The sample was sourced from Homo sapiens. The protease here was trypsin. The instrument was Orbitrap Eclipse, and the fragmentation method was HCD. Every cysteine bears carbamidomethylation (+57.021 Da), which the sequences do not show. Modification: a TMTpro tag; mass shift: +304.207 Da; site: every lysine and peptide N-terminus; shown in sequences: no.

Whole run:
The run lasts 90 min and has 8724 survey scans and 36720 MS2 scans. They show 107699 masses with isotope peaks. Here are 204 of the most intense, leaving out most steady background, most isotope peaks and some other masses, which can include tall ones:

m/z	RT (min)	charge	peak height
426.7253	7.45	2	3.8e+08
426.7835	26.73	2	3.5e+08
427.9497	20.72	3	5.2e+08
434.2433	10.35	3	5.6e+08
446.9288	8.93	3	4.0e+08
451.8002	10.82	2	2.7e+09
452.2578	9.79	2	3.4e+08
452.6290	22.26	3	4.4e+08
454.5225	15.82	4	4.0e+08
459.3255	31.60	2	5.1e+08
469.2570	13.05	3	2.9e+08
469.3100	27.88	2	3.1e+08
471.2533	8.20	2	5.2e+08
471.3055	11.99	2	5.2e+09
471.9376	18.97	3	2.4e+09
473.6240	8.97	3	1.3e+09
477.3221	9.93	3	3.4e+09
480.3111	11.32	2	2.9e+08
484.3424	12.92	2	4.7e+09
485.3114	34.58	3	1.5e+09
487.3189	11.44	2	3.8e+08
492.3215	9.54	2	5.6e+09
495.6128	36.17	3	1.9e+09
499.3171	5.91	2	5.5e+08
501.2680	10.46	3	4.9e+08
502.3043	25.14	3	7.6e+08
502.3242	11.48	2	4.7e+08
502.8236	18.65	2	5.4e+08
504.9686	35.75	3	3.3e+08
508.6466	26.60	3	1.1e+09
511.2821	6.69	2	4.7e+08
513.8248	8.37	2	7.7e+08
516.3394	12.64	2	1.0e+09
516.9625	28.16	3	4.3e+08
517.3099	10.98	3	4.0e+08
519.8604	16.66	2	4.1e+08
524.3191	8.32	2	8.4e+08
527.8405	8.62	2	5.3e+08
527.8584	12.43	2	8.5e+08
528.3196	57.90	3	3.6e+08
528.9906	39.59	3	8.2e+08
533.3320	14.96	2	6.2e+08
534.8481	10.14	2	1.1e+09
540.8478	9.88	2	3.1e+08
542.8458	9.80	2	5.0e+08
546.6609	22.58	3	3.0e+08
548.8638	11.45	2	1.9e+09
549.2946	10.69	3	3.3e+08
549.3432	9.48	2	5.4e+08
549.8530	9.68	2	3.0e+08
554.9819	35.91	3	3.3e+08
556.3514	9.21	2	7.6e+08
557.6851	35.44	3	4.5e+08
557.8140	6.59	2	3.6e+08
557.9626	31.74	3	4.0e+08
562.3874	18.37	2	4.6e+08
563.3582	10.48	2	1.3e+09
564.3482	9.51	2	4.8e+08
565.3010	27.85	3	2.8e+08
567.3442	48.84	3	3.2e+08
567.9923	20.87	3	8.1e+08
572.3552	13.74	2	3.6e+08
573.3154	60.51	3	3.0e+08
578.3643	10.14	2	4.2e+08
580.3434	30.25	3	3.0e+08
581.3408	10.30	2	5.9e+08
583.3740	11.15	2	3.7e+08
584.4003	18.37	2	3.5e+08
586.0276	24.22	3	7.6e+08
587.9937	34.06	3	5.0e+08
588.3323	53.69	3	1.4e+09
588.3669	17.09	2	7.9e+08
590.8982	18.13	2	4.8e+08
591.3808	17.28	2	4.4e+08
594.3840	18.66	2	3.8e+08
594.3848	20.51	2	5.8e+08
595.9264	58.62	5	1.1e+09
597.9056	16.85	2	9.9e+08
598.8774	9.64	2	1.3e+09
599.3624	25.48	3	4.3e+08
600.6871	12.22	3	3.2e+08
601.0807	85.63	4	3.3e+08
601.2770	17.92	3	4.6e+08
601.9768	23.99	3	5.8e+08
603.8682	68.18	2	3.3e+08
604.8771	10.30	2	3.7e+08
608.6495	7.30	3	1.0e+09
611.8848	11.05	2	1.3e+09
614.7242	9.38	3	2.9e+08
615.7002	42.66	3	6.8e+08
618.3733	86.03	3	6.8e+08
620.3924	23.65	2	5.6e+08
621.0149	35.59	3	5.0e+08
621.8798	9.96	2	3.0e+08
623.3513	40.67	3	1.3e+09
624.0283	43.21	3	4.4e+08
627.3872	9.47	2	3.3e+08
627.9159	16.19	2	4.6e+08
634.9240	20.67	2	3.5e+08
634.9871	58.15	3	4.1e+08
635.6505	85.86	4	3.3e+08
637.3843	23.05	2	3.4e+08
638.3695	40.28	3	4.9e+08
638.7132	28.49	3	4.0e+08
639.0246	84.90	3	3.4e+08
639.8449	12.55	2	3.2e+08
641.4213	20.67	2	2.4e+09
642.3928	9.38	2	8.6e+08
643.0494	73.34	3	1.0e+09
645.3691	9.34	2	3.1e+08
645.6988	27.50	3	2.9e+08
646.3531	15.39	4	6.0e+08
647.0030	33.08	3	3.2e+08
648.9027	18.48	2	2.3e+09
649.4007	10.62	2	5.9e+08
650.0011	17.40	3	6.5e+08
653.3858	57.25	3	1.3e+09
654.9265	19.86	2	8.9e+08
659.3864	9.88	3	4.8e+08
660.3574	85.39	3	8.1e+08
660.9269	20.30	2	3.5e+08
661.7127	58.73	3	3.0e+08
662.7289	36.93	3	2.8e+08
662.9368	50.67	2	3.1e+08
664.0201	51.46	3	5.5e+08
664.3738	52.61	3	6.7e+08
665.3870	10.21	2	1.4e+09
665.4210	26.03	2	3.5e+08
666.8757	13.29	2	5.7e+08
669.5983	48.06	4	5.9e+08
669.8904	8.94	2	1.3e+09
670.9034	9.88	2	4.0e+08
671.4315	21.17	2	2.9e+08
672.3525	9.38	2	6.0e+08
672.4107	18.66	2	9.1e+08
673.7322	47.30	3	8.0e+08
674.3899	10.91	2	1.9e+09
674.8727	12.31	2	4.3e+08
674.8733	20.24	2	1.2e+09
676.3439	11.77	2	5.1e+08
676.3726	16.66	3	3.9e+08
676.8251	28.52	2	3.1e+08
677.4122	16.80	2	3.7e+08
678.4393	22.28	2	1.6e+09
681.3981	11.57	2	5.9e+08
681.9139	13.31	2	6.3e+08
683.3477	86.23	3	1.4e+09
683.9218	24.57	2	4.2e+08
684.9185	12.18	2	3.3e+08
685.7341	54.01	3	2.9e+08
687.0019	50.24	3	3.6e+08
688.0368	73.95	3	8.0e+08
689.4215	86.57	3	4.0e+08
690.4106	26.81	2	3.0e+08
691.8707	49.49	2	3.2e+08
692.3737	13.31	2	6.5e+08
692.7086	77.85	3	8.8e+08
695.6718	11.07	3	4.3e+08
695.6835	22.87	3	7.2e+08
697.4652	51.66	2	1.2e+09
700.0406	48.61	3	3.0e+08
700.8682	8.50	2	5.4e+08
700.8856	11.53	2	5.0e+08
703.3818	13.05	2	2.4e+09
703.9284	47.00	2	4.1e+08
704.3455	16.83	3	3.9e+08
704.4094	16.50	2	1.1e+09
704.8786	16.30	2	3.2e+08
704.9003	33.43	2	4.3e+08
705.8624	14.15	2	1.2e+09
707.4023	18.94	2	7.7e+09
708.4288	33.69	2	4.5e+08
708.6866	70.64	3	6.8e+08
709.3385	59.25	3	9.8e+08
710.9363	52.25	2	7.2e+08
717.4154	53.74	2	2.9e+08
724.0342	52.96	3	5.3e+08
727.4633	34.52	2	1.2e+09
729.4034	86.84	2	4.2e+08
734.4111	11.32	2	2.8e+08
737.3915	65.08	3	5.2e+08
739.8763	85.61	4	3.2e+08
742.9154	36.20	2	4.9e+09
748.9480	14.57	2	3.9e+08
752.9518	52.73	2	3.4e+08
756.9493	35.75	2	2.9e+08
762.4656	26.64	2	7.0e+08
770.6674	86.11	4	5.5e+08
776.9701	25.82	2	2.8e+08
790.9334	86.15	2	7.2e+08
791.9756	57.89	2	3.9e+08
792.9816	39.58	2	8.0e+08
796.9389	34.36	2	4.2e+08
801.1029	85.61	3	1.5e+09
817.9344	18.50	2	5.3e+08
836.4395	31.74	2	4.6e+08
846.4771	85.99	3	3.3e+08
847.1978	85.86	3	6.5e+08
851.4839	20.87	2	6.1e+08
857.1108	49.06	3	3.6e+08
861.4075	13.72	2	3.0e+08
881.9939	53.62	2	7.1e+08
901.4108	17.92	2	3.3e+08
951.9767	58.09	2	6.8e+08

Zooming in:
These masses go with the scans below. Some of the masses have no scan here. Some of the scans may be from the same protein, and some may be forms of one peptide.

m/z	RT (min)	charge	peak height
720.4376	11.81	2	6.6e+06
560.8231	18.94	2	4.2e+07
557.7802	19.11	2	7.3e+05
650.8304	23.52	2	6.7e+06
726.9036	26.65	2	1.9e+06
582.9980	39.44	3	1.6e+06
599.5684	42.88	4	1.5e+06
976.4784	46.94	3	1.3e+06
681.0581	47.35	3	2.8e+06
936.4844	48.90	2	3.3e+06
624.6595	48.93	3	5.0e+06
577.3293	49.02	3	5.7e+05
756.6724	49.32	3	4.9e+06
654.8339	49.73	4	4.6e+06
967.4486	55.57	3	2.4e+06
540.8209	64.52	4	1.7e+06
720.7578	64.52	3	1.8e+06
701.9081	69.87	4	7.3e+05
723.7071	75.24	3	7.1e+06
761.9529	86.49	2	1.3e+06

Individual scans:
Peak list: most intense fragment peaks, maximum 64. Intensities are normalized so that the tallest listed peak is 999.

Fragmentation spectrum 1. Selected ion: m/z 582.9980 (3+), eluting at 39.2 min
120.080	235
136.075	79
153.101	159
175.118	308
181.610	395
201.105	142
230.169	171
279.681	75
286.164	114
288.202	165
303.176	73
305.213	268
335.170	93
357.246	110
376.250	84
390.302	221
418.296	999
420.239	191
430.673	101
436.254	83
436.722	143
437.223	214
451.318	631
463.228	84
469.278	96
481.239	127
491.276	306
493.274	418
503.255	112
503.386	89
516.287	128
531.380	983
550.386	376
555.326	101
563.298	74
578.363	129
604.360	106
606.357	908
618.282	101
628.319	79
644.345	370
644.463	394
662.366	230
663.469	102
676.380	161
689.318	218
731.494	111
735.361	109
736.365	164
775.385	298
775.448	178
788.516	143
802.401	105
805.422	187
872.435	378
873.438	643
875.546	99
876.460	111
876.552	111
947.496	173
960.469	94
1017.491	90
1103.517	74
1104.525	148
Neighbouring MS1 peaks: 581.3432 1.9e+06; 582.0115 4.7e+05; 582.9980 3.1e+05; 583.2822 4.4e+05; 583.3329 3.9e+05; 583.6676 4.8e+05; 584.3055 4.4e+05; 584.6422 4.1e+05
Match: IILSGSPMQNNLR (0.99)
From: DNA excision repair protein ERCC-6 (ERCC6, Q03468)
Explained peaks: {"418.296": "b(1)", "531.380": "b(2)", "644.463": "b(3)", "872.435": "y(7)", "644.345": "y(5)", "175.118": "y(1)", "775.385": "y(6)", "305.213": "intact tag", "390.302": "a(1)", "288.202": "y(2)", "436.722": "y(7)²⁺", "788.516": "b(5)", "516.287": "y(4)", "731.494": "b(4)", "875.546": "b(6)", "503.386": "a(2)", "1103.517": "y(10)"}

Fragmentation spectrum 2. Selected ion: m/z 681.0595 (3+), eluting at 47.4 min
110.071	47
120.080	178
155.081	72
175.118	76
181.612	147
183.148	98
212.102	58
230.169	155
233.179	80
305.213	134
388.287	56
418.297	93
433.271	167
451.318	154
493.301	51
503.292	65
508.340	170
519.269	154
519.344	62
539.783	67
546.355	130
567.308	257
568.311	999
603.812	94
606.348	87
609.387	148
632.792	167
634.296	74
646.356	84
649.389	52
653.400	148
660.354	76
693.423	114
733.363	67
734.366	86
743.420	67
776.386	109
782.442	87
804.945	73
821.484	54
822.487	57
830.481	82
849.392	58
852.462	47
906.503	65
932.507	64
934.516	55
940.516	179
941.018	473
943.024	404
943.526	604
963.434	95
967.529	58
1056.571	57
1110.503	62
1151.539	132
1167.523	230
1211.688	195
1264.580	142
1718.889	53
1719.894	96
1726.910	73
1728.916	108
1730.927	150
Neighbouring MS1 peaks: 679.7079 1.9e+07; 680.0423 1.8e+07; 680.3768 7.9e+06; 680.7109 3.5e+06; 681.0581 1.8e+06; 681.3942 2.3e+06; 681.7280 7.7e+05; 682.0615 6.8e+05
Match: QLFHPEQLITGK, carrying a sodium ion in place of a proton (+21.982 Da) at an undetermined site (0.60); else QIFHPEQLITGK + a sodium ion in place of a proton (+21.982 Da) (site open) (0.30)
From: Tubulin alpha-1B chain (TUBA1B, P68363) (or a close relative)
Explained peaks for the first candidate: {"1211.688": "y(8)", "120.080": "imm. F", "508.340": "y(2)", "433.271": "b(1)", "451.318": "y(1)", "609.387": "y(3)", "305.213": "intact tag", "546.355": "b(2)", "693.423": "b(3)", "603.812": "b(7)²⁺", "606.348": "y(8)²⁺", "830.481": "b(4)", "660.354": "b(8)²⁺", "539.783": "b(6)²⁺", "110.071": "imm. H"}

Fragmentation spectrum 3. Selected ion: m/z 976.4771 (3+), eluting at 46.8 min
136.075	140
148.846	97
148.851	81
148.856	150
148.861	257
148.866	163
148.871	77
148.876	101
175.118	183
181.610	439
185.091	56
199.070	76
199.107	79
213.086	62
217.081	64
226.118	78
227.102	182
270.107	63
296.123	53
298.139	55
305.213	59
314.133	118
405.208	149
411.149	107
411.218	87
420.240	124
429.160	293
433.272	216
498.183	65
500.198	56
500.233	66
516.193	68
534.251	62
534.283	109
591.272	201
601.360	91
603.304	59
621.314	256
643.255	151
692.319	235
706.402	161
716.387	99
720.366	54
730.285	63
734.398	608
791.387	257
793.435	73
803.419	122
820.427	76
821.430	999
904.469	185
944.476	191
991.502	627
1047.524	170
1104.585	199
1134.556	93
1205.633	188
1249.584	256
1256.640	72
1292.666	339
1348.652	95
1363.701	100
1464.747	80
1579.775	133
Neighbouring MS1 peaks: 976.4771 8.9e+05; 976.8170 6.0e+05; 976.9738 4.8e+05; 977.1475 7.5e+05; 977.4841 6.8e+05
Match: DNSISPESDVDTASTISLVTGETER (0.99)
From: Centrosomal protein of 170 kDa (CEP170, Q5SW79)
Explained peaks: {"821.430": "b(5)", "991.502": "y(9)", "734.398": "b(4)", "1292.666": "y(12)", "429.160": "internal-PESD", "791.387": "y(7)", "621.314": "b(3)", "1249.584": "b(9)", "692.319": "y(6)", "591.272": "y(5)", "1104.585": "y(10)", "1205.633": "y(11)", "904.469": "y(8)", "175.118": "y(1)", "227.102": "internal-PE", "1047.524": "b(7)", "706.402": "a(4)", "643.255": "internal-PESDVD", "405.208": "y(3)", "1579.775": "y(15)", "420.240": "b(1)", "803.419": "b(5)-H2O", "314.133": "internal-SPE", "534.283": "b(2)", "1363.701": "y(13)", "716.387": "b(4)-H2O", "1348.652": "b(10)", "1134.556": "b(8)", "1464.747": "y(14)", "199.107": "internal-PE-CO", "199.070": "internal-ES-H2O", "793.435": "a(5)", "217.081": "internal-ES", "534.251": "y(4)", "305.213": "intact tag", "603.304": "b(3)-H2O", "185.091": "internal-SP", "296.123": "internal-SPE-H2O"}

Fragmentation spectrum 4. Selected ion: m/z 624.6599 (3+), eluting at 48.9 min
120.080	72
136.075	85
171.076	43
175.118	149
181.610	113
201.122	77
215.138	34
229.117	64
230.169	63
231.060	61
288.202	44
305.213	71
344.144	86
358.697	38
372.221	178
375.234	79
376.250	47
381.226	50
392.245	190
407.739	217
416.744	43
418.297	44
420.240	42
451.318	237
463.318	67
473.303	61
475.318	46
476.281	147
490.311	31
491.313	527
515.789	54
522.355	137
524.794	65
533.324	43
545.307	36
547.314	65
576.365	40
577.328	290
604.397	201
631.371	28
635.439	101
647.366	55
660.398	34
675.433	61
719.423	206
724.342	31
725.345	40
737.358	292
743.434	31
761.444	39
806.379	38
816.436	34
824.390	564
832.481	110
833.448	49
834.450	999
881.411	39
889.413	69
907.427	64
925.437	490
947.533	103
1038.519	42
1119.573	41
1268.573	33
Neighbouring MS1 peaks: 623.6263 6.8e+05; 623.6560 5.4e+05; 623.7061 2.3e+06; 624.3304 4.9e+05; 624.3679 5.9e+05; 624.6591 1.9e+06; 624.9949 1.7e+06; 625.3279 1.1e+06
Match: SVLDDLTSCTTSLR (0.99)
From: DNA excision repair protein ERCC-6 (ERCC6, Q03468)
Explained peaks: {"834.450": "b(5)", "824.390": "y(7)", "491.313": "b(2)", "925.437": "y(8)", "737.358": "y(6)", "577.328": "y(5)", "719.423": "b(4)", "604.397": "b(3)", "392.245": "b(1)", "175.118": "y(1)", "476.281": "y(4)", "947.533": "b(6)", "344.144": "internal-LDD", "375.234": "y(3)", "201.122": "internal-SL", "305.213": "intact tag", "463.318": "a(2)", "907.427": "y(8)-H2O", "229.117": "internal-LD", "473.303": "b(2)-H2O", "231.060": "internal-DD", "288.202": "y(2)", "1038.519": "y(9)", "806.379": "y(7)-H2O", "816.436": "b(5)-H2O", "215.138": "internal-LT", "1268.573": "y(11)"}

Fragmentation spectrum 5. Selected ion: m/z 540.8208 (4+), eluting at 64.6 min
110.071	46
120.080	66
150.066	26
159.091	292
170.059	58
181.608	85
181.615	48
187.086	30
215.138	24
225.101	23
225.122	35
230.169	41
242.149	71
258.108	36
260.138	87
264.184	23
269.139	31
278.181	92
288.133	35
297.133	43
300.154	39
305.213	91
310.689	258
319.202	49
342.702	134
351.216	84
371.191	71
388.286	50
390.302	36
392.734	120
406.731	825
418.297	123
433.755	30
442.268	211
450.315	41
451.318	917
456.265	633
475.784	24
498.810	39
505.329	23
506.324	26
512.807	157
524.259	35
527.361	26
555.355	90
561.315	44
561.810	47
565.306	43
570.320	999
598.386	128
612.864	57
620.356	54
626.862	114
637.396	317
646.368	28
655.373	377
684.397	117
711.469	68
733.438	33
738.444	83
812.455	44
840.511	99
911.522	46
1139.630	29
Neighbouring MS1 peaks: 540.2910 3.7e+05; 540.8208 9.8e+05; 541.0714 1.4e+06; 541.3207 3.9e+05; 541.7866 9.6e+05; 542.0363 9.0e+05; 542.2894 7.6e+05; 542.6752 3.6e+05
Match: LHEQVLDLGLTWK (0.99)
From: Activating signal cointegrator 1 complex subunit 3 (ASCC3, Q8N3C0)
Explained peaks: {"570.320": "b(7)²⁺", "451.318": "y(1)", "406.731": "b(4)²⁺", "456.265": "b(5)²⁺", "655.373": "b(9)²⁺", "637.396": "y(2)", "159.091": "imm. W", "310.689": "y(2)-NH3²⁺", "512.807": "b(6)²⁺", "342.702": "b(3)²⁺", "418.297": "b(1)", "684.397": "b(3)", "626.862": "b(8)²⁺", "278.181": "b(2)²⁺", "305.213": "intact tag", "555.355": "b(2)", "260.138": "internal-TW-CO", "738.444": "y(3)", "319.202": "y(2)²⁺", "561.810": "b(7)-NH3²⁺", "110.071": "imm. H", "911.522": "b(5)", "812.455": "b(4)", "561.315": "b(7)-H2O²⁺", "390.302": "a(1)", "258.108": "internal-EQ", "288.133": "internal-TW", "1139.630": "b(7)", "646.368": "b(9)-H2O²⁺", "527.361": "a(2)", "215.138": "internal-LT"}

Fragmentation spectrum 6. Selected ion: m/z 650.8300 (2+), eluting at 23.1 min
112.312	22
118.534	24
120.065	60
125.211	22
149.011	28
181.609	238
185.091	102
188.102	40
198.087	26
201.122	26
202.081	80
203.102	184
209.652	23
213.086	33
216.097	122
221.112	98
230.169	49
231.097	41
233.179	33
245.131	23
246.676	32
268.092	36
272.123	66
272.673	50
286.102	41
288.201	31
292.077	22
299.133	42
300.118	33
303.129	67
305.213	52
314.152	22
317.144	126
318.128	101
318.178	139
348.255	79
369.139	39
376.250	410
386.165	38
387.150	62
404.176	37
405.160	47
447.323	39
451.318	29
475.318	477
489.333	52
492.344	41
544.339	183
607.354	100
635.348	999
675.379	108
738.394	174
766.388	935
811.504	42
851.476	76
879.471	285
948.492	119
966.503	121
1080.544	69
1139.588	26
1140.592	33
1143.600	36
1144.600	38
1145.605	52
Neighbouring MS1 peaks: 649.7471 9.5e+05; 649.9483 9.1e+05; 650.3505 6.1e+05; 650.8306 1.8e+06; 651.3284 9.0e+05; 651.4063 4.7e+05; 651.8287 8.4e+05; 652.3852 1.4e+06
Match: AVCMLSNTT (0.99)
From: Tubulin alpha-1B chain (TUBA1B, P68363) (or a close relative)
Explained peaks: {"635.348": "b(3)", "766.388": "b(4)", "475.318": "b(2)", "376.250": "b(1)", "879.471": "b(5)", "203.102": "y(2)-H2O", "738.394": "a(4)", "317.144": "y(3)-H2O", "216.097": "internal-NT", "966.503": "b(6)", "948.492": "b(6)-H2O", "318.128": "y(3)-NH3", "607.354": "a(3)", "221.112": "y(2)", "202.081": "internal-SN", "348.255": "a(1)", "851.476": "a(5)", "1080.544": "b(7)", "303.129": "internal-SNT", "120.065": "y(1)", "305.213": "intact tag", "405.160": "y(4)-NH3", "188.102": "internal-NT-CO", "447.323": "a(2)", "404.176": "y(4)-H2O", "201.122": "internal-LS", "198.087": "internal-NT-H2O", "245.131": "internal-ML", "292.077": "internal-CM"}

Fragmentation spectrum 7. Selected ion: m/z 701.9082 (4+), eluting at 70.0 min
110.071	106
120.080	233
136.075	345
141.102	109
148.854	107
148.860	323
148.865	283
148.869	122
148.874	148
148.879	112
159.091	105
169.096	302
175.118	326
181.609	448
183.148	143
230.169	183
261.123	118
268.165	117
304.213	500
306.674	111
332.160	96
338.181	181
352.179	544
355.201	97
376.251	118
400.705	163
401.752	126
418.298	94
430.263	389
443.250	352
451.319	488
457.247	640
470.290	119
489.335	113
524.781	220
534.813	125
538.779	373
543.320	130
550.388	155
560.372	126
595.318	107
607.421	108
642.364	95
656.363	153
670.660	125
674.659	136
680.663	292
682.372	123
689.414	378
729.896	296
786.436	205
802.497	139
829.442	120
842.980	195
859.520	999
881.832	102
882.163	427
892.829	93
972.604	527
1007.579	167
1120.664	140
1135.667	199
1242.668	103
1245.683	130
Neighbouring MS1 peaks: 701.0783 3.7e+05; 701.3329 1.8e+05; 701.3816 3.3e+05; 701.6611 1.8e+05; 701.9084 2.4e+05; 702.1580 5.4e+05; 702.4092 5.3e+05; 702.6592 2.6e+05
Match: SKDEGWFLILGEVDKR (0.99)
From: Activating signal cointegrator 1 complex subunit 3 (ASCC3, Q8N3C0)
Explained peaks: {"304.213": "y(2)²⁺", "175.118": "y(1)", "729.896": "b(7)²⁺", "120.080": "imm. F", "786.436": "b(8)²⁺", "842.980": "b(9)²⁺", "1007.579": "y(6)", "656.363": "b(6)²⁺", "1120.664": "y(7)", "534.813": "b(4)²⁺", "470.290": "b(3)²⁺", "607.421": "y(2)", "159.091": "imm. W"}

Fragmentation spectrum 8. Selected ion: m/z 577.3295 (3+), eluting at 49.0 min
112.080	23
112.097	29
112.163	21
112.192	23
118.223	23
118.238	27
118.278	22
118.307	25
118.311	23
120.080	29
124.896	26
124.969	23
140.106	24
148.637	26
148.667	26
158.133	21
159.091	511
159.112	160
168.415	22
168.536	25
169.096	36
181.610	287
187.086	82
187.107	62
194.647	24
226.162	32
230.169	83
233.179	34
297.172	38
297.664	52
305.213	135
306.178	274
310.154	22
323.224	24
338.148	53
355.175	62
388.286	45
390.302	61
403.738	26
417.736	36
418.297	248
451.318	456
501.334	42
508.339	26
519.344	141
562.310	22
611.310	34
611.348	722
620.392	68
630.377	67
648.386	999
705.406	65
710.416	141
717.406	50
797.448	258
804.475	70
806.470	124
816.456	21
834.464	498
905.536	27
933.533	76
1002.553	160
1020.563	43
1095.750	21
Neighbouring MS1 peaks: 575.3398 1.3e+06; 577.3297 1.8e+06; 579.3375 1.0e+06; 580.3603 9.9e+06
Match: ITEWVSVCK (0.99)
From: Protein Wnt-10a (WNT10A, Q9GZT5)
Explained peaks: {"648.386": "b(3)", "611.348": "y(2)", "159.091": "imm. W", "834.464": "b(4)", "451.318": "y(1)", "306.178": "y(2)²⁺", "797.448": "y(4)", "418.297": "b(1)", "1002.553": "b(6)-H2O", "159.112": "internal-VS-CO", "710.416": "y(3)", "519.344": "b(2)", "305.213": "intact tag", "806.470": "a(4)", "933.533": "b(5)", "620.392": "a(3)", "630.377": "b(3)-H2O", "187.107": "internal-VS", "390.302": "a(1)", "297.664": "y(2)-NH3²⁺", "1020.563": "b(6)", "501.334": "b(2)-H2O", "169.096": "internal-VS-H2O", "226.162": "y(1)²⁺", "905.536": "a(5)", "816.456": "b(4)-H2O"}

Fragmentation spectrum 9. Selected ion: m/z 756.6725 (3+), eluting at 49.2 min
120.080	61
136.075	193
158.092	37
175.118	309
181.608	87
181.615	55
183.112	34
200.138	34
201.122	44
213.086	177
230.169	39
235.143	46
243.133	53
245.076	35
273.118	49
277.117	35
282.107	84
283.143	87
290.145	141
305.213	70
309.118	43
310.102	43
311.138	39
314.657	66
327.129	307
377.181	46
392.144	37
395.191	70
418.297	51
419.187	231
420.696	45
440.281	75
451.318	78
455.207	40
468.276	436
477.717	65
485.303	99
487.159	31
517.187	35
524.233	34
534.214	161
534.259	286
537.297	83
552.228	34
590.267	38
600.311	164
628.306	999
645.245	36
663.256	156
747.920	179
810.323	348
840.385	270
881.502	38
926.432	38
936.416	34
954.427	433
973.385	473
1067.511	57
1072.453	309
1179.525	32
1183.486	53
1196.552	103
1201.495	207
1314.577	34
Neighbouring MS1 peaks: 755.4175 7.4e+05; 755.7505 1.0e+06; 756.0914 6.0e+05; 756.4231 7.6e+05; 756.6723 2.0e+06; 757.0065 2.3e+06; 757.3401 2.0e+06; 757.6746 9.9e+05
Match: YCPDNLEVYFEDEDR (0.99)
From: Tetratricopeptide repeat protein 4 (TTC4, O95801)
Explained peaks: {"628.306": "b(2)", "973.385": "y(7)", "468.276": "b(1)", "954.427": "b(5)", "810.323": "y(6)", "175.118": "y(1)", "1072.453": "y(8)", "327.129": "internal-PDN", "840.385": "b(4)", "419.187": "y(3)", "1201.495": "y(9)", "136.075": "imm. Y", "213.086": "internal-PD", "600.311": "a(2)", "534.214": "y(4)", "663.256": "y(5)", "290.145": "y(2)", "1196.552": "b(7)", "283.143": "internal-YF-CO", "440.281": "a(1)", "305.213": "intact tag", "120.080": "imm. F", "1067.511": "b(6)", "1183.486": "y(9)-H2O", "243.133": "internal-LE", "273.118": "y(2)-NH3", "311.138": "internal-YF", "926.432": "a(5)", "392.144": "internal-FED", "158.092": "y(1)-NH3", "645.245": "y(5)-H2O", "277.117": "internal-FE", "517.187": "y(4)-NH3", "245.076": "internal-ED", "1314.577": "y(10)", "936.416": "b(5)-H2O", "1179.525": "b(7)-NH3", "487.159": "internal-CPDN"}

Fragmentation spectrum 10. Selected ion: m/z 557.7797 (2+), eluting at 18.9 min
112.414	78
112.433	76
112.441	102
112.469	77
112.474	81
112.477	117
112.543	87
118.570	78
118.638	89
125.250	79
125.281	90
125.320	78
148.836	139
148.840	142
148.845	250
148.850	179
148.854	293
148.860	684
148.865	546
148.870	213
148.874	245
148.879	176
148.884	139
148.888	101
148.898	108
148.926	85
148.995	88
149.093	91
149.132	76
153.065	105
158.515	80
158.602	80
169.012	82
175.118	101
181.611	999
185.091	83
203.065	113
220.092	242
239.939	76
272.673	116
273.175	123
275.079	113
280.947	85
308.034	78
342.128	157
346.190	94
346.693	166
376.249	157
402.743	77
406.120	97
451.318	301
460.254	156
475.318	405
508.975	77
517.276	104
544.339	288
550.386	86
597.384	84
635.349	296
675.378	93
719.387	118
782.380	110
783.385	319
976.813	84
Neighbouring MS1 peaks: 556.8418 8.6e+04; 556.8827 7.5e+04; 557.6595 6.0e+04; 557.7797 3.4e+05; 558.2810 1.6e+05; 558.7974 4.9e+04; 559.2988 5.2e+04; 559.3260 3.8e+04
Relative to scan 6, the neutral mass is about 186.10 Da lighter. Recurring here: that scan's b(1), b(2) and b(3).
Match: AVCM[+15.9949]LSN (0.65)
From: Tubulin alpha-1B chain (TUBA1B, P68363) (or a close relative), if the peptide is right
Explained peaks: {"475.318": "b(2)", "635.349": "b(3)", "220.092": "y(2)", "376.249": "b(1)", "203.065": "y(2)-NH3", "782.380": "b(4)"}

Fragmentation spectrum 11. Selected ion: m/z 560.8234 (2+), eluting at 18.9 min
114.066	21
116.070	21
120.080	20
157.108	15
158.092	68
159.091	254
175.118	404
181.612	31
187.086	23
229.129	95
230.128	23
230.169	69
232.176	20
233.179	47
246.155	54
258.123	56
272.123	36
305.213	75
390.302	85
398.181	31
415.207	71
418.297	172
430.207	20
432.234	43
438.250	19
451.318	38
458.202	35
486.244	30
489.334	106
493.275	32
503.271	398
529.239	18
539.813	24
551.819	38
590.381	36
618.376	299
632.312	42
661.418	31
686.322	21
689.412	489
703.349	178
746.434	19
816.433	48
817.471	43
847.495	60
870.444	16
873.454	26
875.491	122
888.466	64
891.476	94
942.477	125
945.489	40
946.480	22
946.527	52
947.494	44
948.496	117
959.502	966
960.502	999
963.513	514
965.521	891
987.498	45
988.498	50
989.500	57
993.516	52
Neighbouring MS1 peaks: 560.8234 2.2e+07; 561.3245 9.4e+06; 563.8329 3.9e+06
Match: IAEAWAR (0.99)
From: Tubulin alpha-1B chain (TUBA1B, P68363) (or a close relative)
Explained peaks: {"689.412": "b(4)", "175.118": "y(1)", "503.271": "y(4)", "618.376": "b(3)", "159.091": "imm. W", "703.349": "y(6)", "418.297": "b(1)", "875.491": "b(5)", "489.334": "b(2)", "229.129": "y(2)-NH3", "390.302": "a(1)", "305.213": "intact tag", "415.207": "y(3)-NH3", "158.092": "y(1)-NH3", "847.495": "a(5)", "246.155": "y(2)", "946.527": "b(6)", "432.234": "y(3)", "632.312": "y(5)", "551.819": "precursor-H2O²⁺", "272.123": "internal-AEA", "590.381": "a(3)", "458.202": "internal-AEAW", "661.418": "a(4)", "486.244": "y(4)-NH3", "686.322": "y(6)-NH3", "157.108": "y(1)-H2O"}

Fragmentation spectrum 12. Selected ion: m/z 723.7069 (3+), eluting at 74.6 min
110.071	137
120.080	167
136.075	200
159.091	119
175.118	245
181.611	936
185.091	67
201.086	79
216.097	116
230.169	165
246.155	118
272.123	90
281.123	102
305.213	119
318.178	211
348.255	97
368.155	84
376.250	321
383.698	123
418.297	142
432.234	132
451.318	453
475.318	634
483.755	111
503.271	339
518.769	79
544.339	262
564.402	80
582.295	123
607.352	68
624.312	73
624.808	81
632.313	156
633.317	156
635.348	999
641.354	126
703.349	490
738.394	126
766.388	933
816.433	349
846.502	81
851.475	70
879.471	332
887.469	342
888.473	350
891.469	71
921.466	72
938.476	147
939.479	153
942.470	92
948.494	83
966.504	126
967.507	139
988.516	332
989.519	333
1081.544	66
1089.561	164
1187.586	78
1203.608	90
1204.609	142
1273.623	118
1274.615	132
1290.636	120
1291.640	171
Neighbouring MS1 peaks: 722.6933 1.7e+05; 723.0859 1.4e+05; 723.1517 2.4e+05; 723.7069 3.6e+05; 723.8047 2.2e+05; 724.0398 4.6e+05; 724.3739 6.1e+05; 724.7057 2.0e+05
Compared with scan 6, the neutral mass is about 868.45 Da heavier. Shared peaks include scan 6's b(1), b(2), b(3), b(4), b(5) and b(6). Moved by the same mass: scan 6's y(1) to 988.516 (y(9) here), y(2) to 1089.561 (y(10) here).
Match: AVCMLSNTTAIAEAWAR (0.99)
From: Tubulin alpha-1B chain (TUBA1B, P68363) (or a close relative)
Explained peaks: {"635.348": "b(3)", "766.388": "b(4)", "475.318": "b(2)", "703.349": "y(6)", "888.473": "y(8) isotope", "816.433": "y(7)", "887.469": "y(8)", "503.271": "y(4)", "989.519": "y(9) isotope", "879.471": "b(5)", "988.516": "y(9)", "376.250": "b(1)", "175.118": "y(1)", "1291.640": "y(12) isotope", "1089.561": "y(10)", "632.313": "y(5)", "967.507": "b(6) isotope", "432.234": "y(3)", "1274.615": "y(12)-NH3 isotope", "966.504": "b(6)", "738.394": "a(4)", "1290.636": "y(12)", "159.091": "imm. W", "305.213": "intact tag", "1273.623": "y(12)-NH3", "246.155": "y(2)", "216.097": "internal-NT", "348.255": "a(1)", "272.123": "internal-AEA", "1203.608": "y(11)", "948.494": "b(6)-H2O", "201.086": "internal-AE", "851.475": "a(5)", "607.352": "a(3)"}

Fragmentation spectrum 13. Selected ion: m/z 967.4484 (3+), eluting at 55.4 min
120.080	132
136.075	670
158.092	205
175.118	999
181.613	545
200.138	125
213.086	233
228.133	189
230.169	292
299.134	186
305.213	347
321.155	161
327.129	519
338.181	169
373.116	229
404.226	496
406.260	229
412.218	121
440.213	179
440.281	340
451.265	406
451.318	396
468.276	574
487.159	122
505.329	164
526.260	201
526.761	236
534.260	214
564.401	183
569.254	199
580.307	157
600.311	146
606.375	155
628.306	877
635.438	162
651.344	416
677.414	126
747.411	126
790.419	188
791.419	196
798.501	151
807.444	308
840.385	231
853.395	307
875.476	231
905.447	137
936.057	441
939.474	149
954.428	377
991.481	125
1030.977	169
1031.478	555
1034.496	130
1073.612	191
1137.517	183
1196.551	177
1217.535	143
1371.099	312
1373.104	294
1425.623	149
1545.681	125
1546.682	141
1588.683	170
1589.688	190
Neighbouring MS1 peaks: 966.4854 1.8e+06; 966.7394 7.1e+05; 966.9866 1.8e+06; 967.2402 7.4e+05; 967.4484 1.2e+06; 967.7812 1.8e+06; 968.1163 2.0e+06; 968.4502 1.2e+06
Compared with scan 9, this peptide measures about 632.33 Da heavier. Shared peaks include that scan's b(1), b(2), b(4), b(5), b(7) and y(1).
Match: YCPDNLEVYFEDEDRAELYR (0.99)
From: Tetratricopeptide repeat protein 4 (TTC4, O95801)
Explained peaks: {"175.118": "y(1)", "628.306": "b(2)", "136.075": "imm. Y", "468.276": "b(1)", "327.129": "internal-PDN", "404.226": "y(6)²⁺", "651.344": "y(5)", "451.265": "y(3)", "954.428": "b(5)", "305.213": "intact tag", "440.281": "a(1)", "807.444": "y(6)", "526.761": "y(8)²⁺ isotope", "213.086": "internal-PD", "840.385": "b(4)", "373.116": "internal-CPD", "158.092": "y(1)-NH3", "526.260": "y(8)²⁺", "569.254": "internal-PDNLE", "1589.688": "y(12)-NH3 isotope", "228.133": "internal-NL", "790.419": "y(6)-NH3", "440.213": "internal-PDNL", "1196.551": "b(7)", "1588.683": "y(12)-NH3", "1030.977": "y(16)²⁺", "338.181": "y(2)", "321.155": "y(2)-NH3", "580.307": "y(4)", "1425.623": "y(11)-NH3", "600.311": "a(2)", "905.447": "y(7)-NH3", "120.080": "imm. F", "1034.496": "y(8)-NH3", "200.138": "internal-NL-CO", "487.159": "internal-CPDN"}

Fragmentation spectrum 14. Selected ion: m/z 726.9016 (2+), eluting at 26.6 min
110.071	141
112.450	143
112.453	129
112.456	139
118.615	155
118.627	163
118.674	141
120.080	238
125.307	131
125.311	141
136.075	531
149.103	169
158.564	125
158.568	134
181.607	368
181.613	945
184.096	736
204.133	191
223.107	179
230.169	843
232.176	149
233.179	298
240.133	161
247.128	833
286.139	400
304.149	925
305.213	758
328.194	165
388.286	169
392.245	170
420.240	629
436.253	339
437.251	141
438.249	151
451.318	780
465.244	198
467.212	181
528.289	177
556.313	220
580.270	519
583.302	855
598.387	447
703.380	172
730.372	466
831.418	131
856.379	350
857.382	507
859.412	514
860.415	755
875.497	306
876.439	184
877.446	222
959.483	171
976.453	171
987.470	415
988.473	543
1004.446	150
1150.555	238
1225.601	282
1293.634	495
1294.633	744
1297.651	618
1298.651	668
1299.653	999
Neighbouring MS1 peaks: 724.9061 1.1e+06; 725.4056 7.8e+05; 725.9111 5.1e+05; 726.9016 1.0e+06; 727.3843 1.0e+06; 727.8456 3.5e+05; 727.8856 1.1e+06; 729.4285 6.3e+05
Match: unassigned

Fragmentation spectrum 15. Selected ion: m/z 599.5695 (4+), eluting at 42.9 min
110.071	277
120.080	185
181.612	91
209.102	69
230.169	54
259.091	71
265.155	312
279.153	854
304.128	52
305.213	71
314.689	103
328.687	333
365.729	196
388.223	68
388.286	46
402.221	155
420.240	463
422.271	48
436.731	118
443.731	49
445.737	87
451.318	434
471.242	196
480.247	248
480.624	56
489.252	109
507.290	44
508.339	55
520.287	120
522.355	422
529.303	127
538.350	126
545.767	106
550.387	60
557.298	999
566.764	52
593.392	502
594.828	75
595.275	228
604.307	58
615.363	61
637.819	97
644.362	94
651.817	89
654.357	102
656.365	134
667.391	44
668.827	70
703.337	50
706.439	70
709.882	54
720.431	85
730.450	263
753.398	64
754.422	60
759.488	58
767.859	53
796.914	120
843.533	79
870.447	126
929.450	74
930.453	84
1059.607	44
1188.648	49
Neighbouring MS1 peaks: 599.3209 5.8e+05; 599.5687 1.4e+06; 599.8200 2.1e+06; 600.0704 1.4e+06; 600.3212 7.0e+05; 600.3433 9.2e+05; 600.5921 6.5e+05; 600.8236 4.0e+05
Match: DHVFSSMVESELHAAK (0.99)
From: Activating signal cointegrator 1 complex subunit 3 (ASCC3, Q8N3C0)
Explained peaks: {"557.298": "b(2)", "279.153": "b(2)²⁺", "593.392": "y(3)", "420.240": "b(1)", "451.318": "y(1)", "522.355": "y(2)", "328.687": "b(3)²⁺", "110.071": "imm. H", "730.450": "y(4)", "480.247": "b(6)-H2O²⁺", "365.729": "y(4)²⁺", "120.080": "imm. F", "402.221": "b(4)²⁺", "656.365": "b(3)", "529.303": "a(2)", "870.447": "y(13)²⁺", "796.914": "y(12)²⁺", "436.731": "b(5)-H2O²⁺", "489.252": "b(6)²⁺", "545.767": "b(7)-H2O²⁺", "644.362": "y(9)²⁺", "445.737": "b(5)²⁺", "843.533": "y(5)", "594.828": "y(8)²⁺", "305.213": "intact tag", "668.827": "b(9)²⁺", "209.102": "internal-HA", "753.398": "y(11)²⁺", "604.307": "b(8)²⁺", "709.882": "y(10)²⁺", "767.859": "b(11)-H2O²⁺", "703.337": "b(10)-H2O²⁺", "1188.648": "y(8)", "422.271": "y(5)²⁺", "1059.607": "y(7)"}

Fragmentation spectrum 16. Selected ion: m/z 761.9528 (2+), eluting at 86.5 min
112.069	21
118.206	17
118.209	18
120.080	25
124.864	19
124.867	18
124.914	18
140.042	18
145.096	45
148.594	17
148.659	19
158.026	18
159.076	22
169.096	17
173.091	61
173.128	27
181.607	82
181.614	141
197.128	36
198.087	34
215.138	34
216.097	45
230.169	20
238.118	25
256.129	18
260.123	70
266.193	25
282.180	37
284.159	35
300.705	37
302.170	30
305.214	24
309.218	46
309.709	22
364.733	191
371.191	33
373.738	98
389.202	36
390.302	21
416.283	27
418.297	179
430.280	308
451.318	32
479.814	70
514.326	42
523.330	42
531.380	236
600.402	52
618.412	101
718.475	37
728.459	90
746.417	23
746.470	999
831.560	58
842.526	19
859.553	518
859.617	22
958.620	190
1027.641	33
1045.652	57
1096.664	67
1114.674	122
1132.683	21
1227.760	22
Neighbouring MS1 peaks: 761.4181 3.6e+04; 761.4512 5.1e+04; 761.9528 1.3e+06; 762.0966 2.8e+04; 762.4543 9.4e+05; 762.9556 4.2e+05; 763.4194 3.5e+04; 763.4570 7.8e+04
Match: LISQIVSSITAS (0.99)
From: Tubulin alpha-1B chain (TUBA1B, P68363) (or a close relative)
Explained peaks: {"746.470": "b(4)", "859.553": "b(5)", "531.380": "b(2)", "958.620": "b(6)", "418.297": "b(1)", "1114.674": "b(8)-H2O", "618.412": "b(3)", "728.459": "b(4)-H2O", "260.123": "y(3)-H2O", "173.091": "internal-TA", "831.560": "a(5)", "1045.652": "b(7)", "600.402": "b(3)-H2O", "216.097": "internal-SQ", "145.096": "internal-TA-CO", "718.475": "a(4)", "197.128": "internal-IT-H2O", "389.202": "internal-SSIT", "284.159": "internal-SIT-H2O", "215.138": "internal-IT", "198.087": "internal-SQ-H2O", "1027.641": "b(7)-H2O", "302.170": "internal-SIT", "305.214": "intact tag", "1227.760": "b(9)-H2O", "159.076": "y(2)-H2O", "1132.683": "b(8)", "390.302": "a(1)", "842.526": "b(5)-NH3"}

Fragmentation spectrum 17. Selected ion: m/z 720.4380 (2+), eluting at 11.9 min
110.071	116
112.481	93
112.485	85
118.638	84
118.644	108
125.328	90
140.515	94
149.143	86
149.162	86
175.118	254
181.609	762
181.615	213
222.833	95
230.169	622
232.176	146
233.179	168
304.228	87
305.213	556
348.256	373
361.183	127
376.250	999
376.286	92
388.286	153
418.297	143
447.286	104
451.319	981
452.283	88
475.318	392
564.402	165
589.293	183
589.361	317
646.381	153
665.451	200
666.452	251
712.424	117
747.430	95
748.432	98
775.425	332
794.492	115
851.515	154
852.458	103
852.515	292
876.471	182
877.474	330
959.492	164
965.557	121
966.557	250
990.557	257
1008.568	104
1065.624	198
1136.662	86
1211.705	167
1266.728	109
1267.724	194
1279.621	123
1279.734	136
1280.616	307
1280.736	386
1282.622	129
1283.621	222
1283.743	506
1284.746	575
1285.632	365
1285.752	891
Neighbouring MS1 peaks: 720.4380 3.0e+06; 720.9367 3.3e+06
Match: AVNGETLK (0.99)
From: Centrosomal protein of 170 kDa (CEP170, Q5SW79)
Explained peaks: {"376.250": "b(1)", "451.319": "y(1)", "305.213": "intact tag", "475.318": "b(2)", "348.256": "a(1)", "775.425": "b(5)", "589.361": "b(3)", "665.451": "y(3)", "876.471": "b(6)", "564.402": "y(2)", "851.515": "y(5)", "646.381": "b(4)", "965.557": "y(6)", "794.492": "y(4)", "747.430": "a(5)"}

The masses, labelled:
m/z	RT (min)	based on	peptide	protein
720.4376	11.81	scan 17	AVNGETLK	CEP170
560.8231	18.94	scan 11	IAEAWAR	TUBA1B (or a close relative)
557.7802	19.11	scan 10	AVCM[+15.9949]LSN (uncertain)	TUBA1B (or a close relative), if the peptide is right
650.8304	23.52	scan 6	AVCMLSNTT	TUBA1B (or a close relative)
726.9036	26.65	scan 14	not assigned	-
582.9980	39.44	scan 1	IILSGSPMQNNLR	ERCC6
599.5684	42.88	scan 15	DHVFSSMVESELHAAK	ASCC3
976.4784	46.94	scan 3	DNSISPESDVDTASTISLVTGETER	CEP170
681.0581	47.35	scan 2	QLFHPEQLITGK and a sodium ion in place of a proton (+21.982 Da), position not fixed by the fragments (I or L uncertain)	TUBA1B (or a close relative)
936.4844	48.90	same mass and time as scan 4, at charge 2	SVLDDLTSCTTSLR	ERCC6
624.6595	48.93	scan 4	SVLDDLTSCTTSLR	ERCC6
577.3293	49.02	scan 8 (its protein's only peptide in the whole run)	ITEWVSVCK	WNT10A (rests on one peptide)
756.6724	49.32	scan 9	YCPDNLEVYFEDEDR	TTC4
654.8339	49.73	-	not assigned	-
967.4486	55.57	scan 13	YCPDNLEVYFEDEDRAELYR	TTC4
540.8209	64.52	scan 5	LHEQVLDLGLTWK	ASCC3
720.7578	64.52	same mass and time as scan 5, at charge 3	LHEQVLDLGLTWK	ASCC3
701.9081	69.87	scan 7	SKDEGWFLILGEVDKR	ASCC3
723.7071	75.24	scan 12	AVCMLSNTTAIAEAWAR	TUBA1B (or a close relative)
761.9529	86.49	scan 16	LISQIVSSITAS	TUBA1B (or a close relative)

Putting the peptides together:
- Scans 1 and 4: 2 peptides of DNA excision repair protein ERCC-6 (ERCC6, Q03468). These scans cover residues 135-148 and 671-683 of its 1493 residues.
- Scans 2, 6, 11, 12 and 16: 5 peptides of Tubulin alpha-1B chain (TUBA1B, P68363). These scans cover residues 85-96, 230-241 and 374-390 of its 451 residues. Each could also come from a close relative. Scan 10 may belong here too.
- Scans 3 and 17: 2 peptides of Centrosomal protein of 170 kDa (CEP170, Q5SW79). These scans cover residues 704-711 and 926-950 of its 1584 residues.
- Scans 5, 7 and 15: 3 peptides of Activating signal cointegrator 1 complex subunit 3 (ASCC3, Q8N3C0). These scans cover residues 36-48, 2007-2022 and 2110-2125 of its 2202 residues.
- Scans 9 and 13: 2 peptides of Tetratricopeptide repeat protein 4 (TTC4, O95801). These scans cover residues 320-339 of its 387 residues.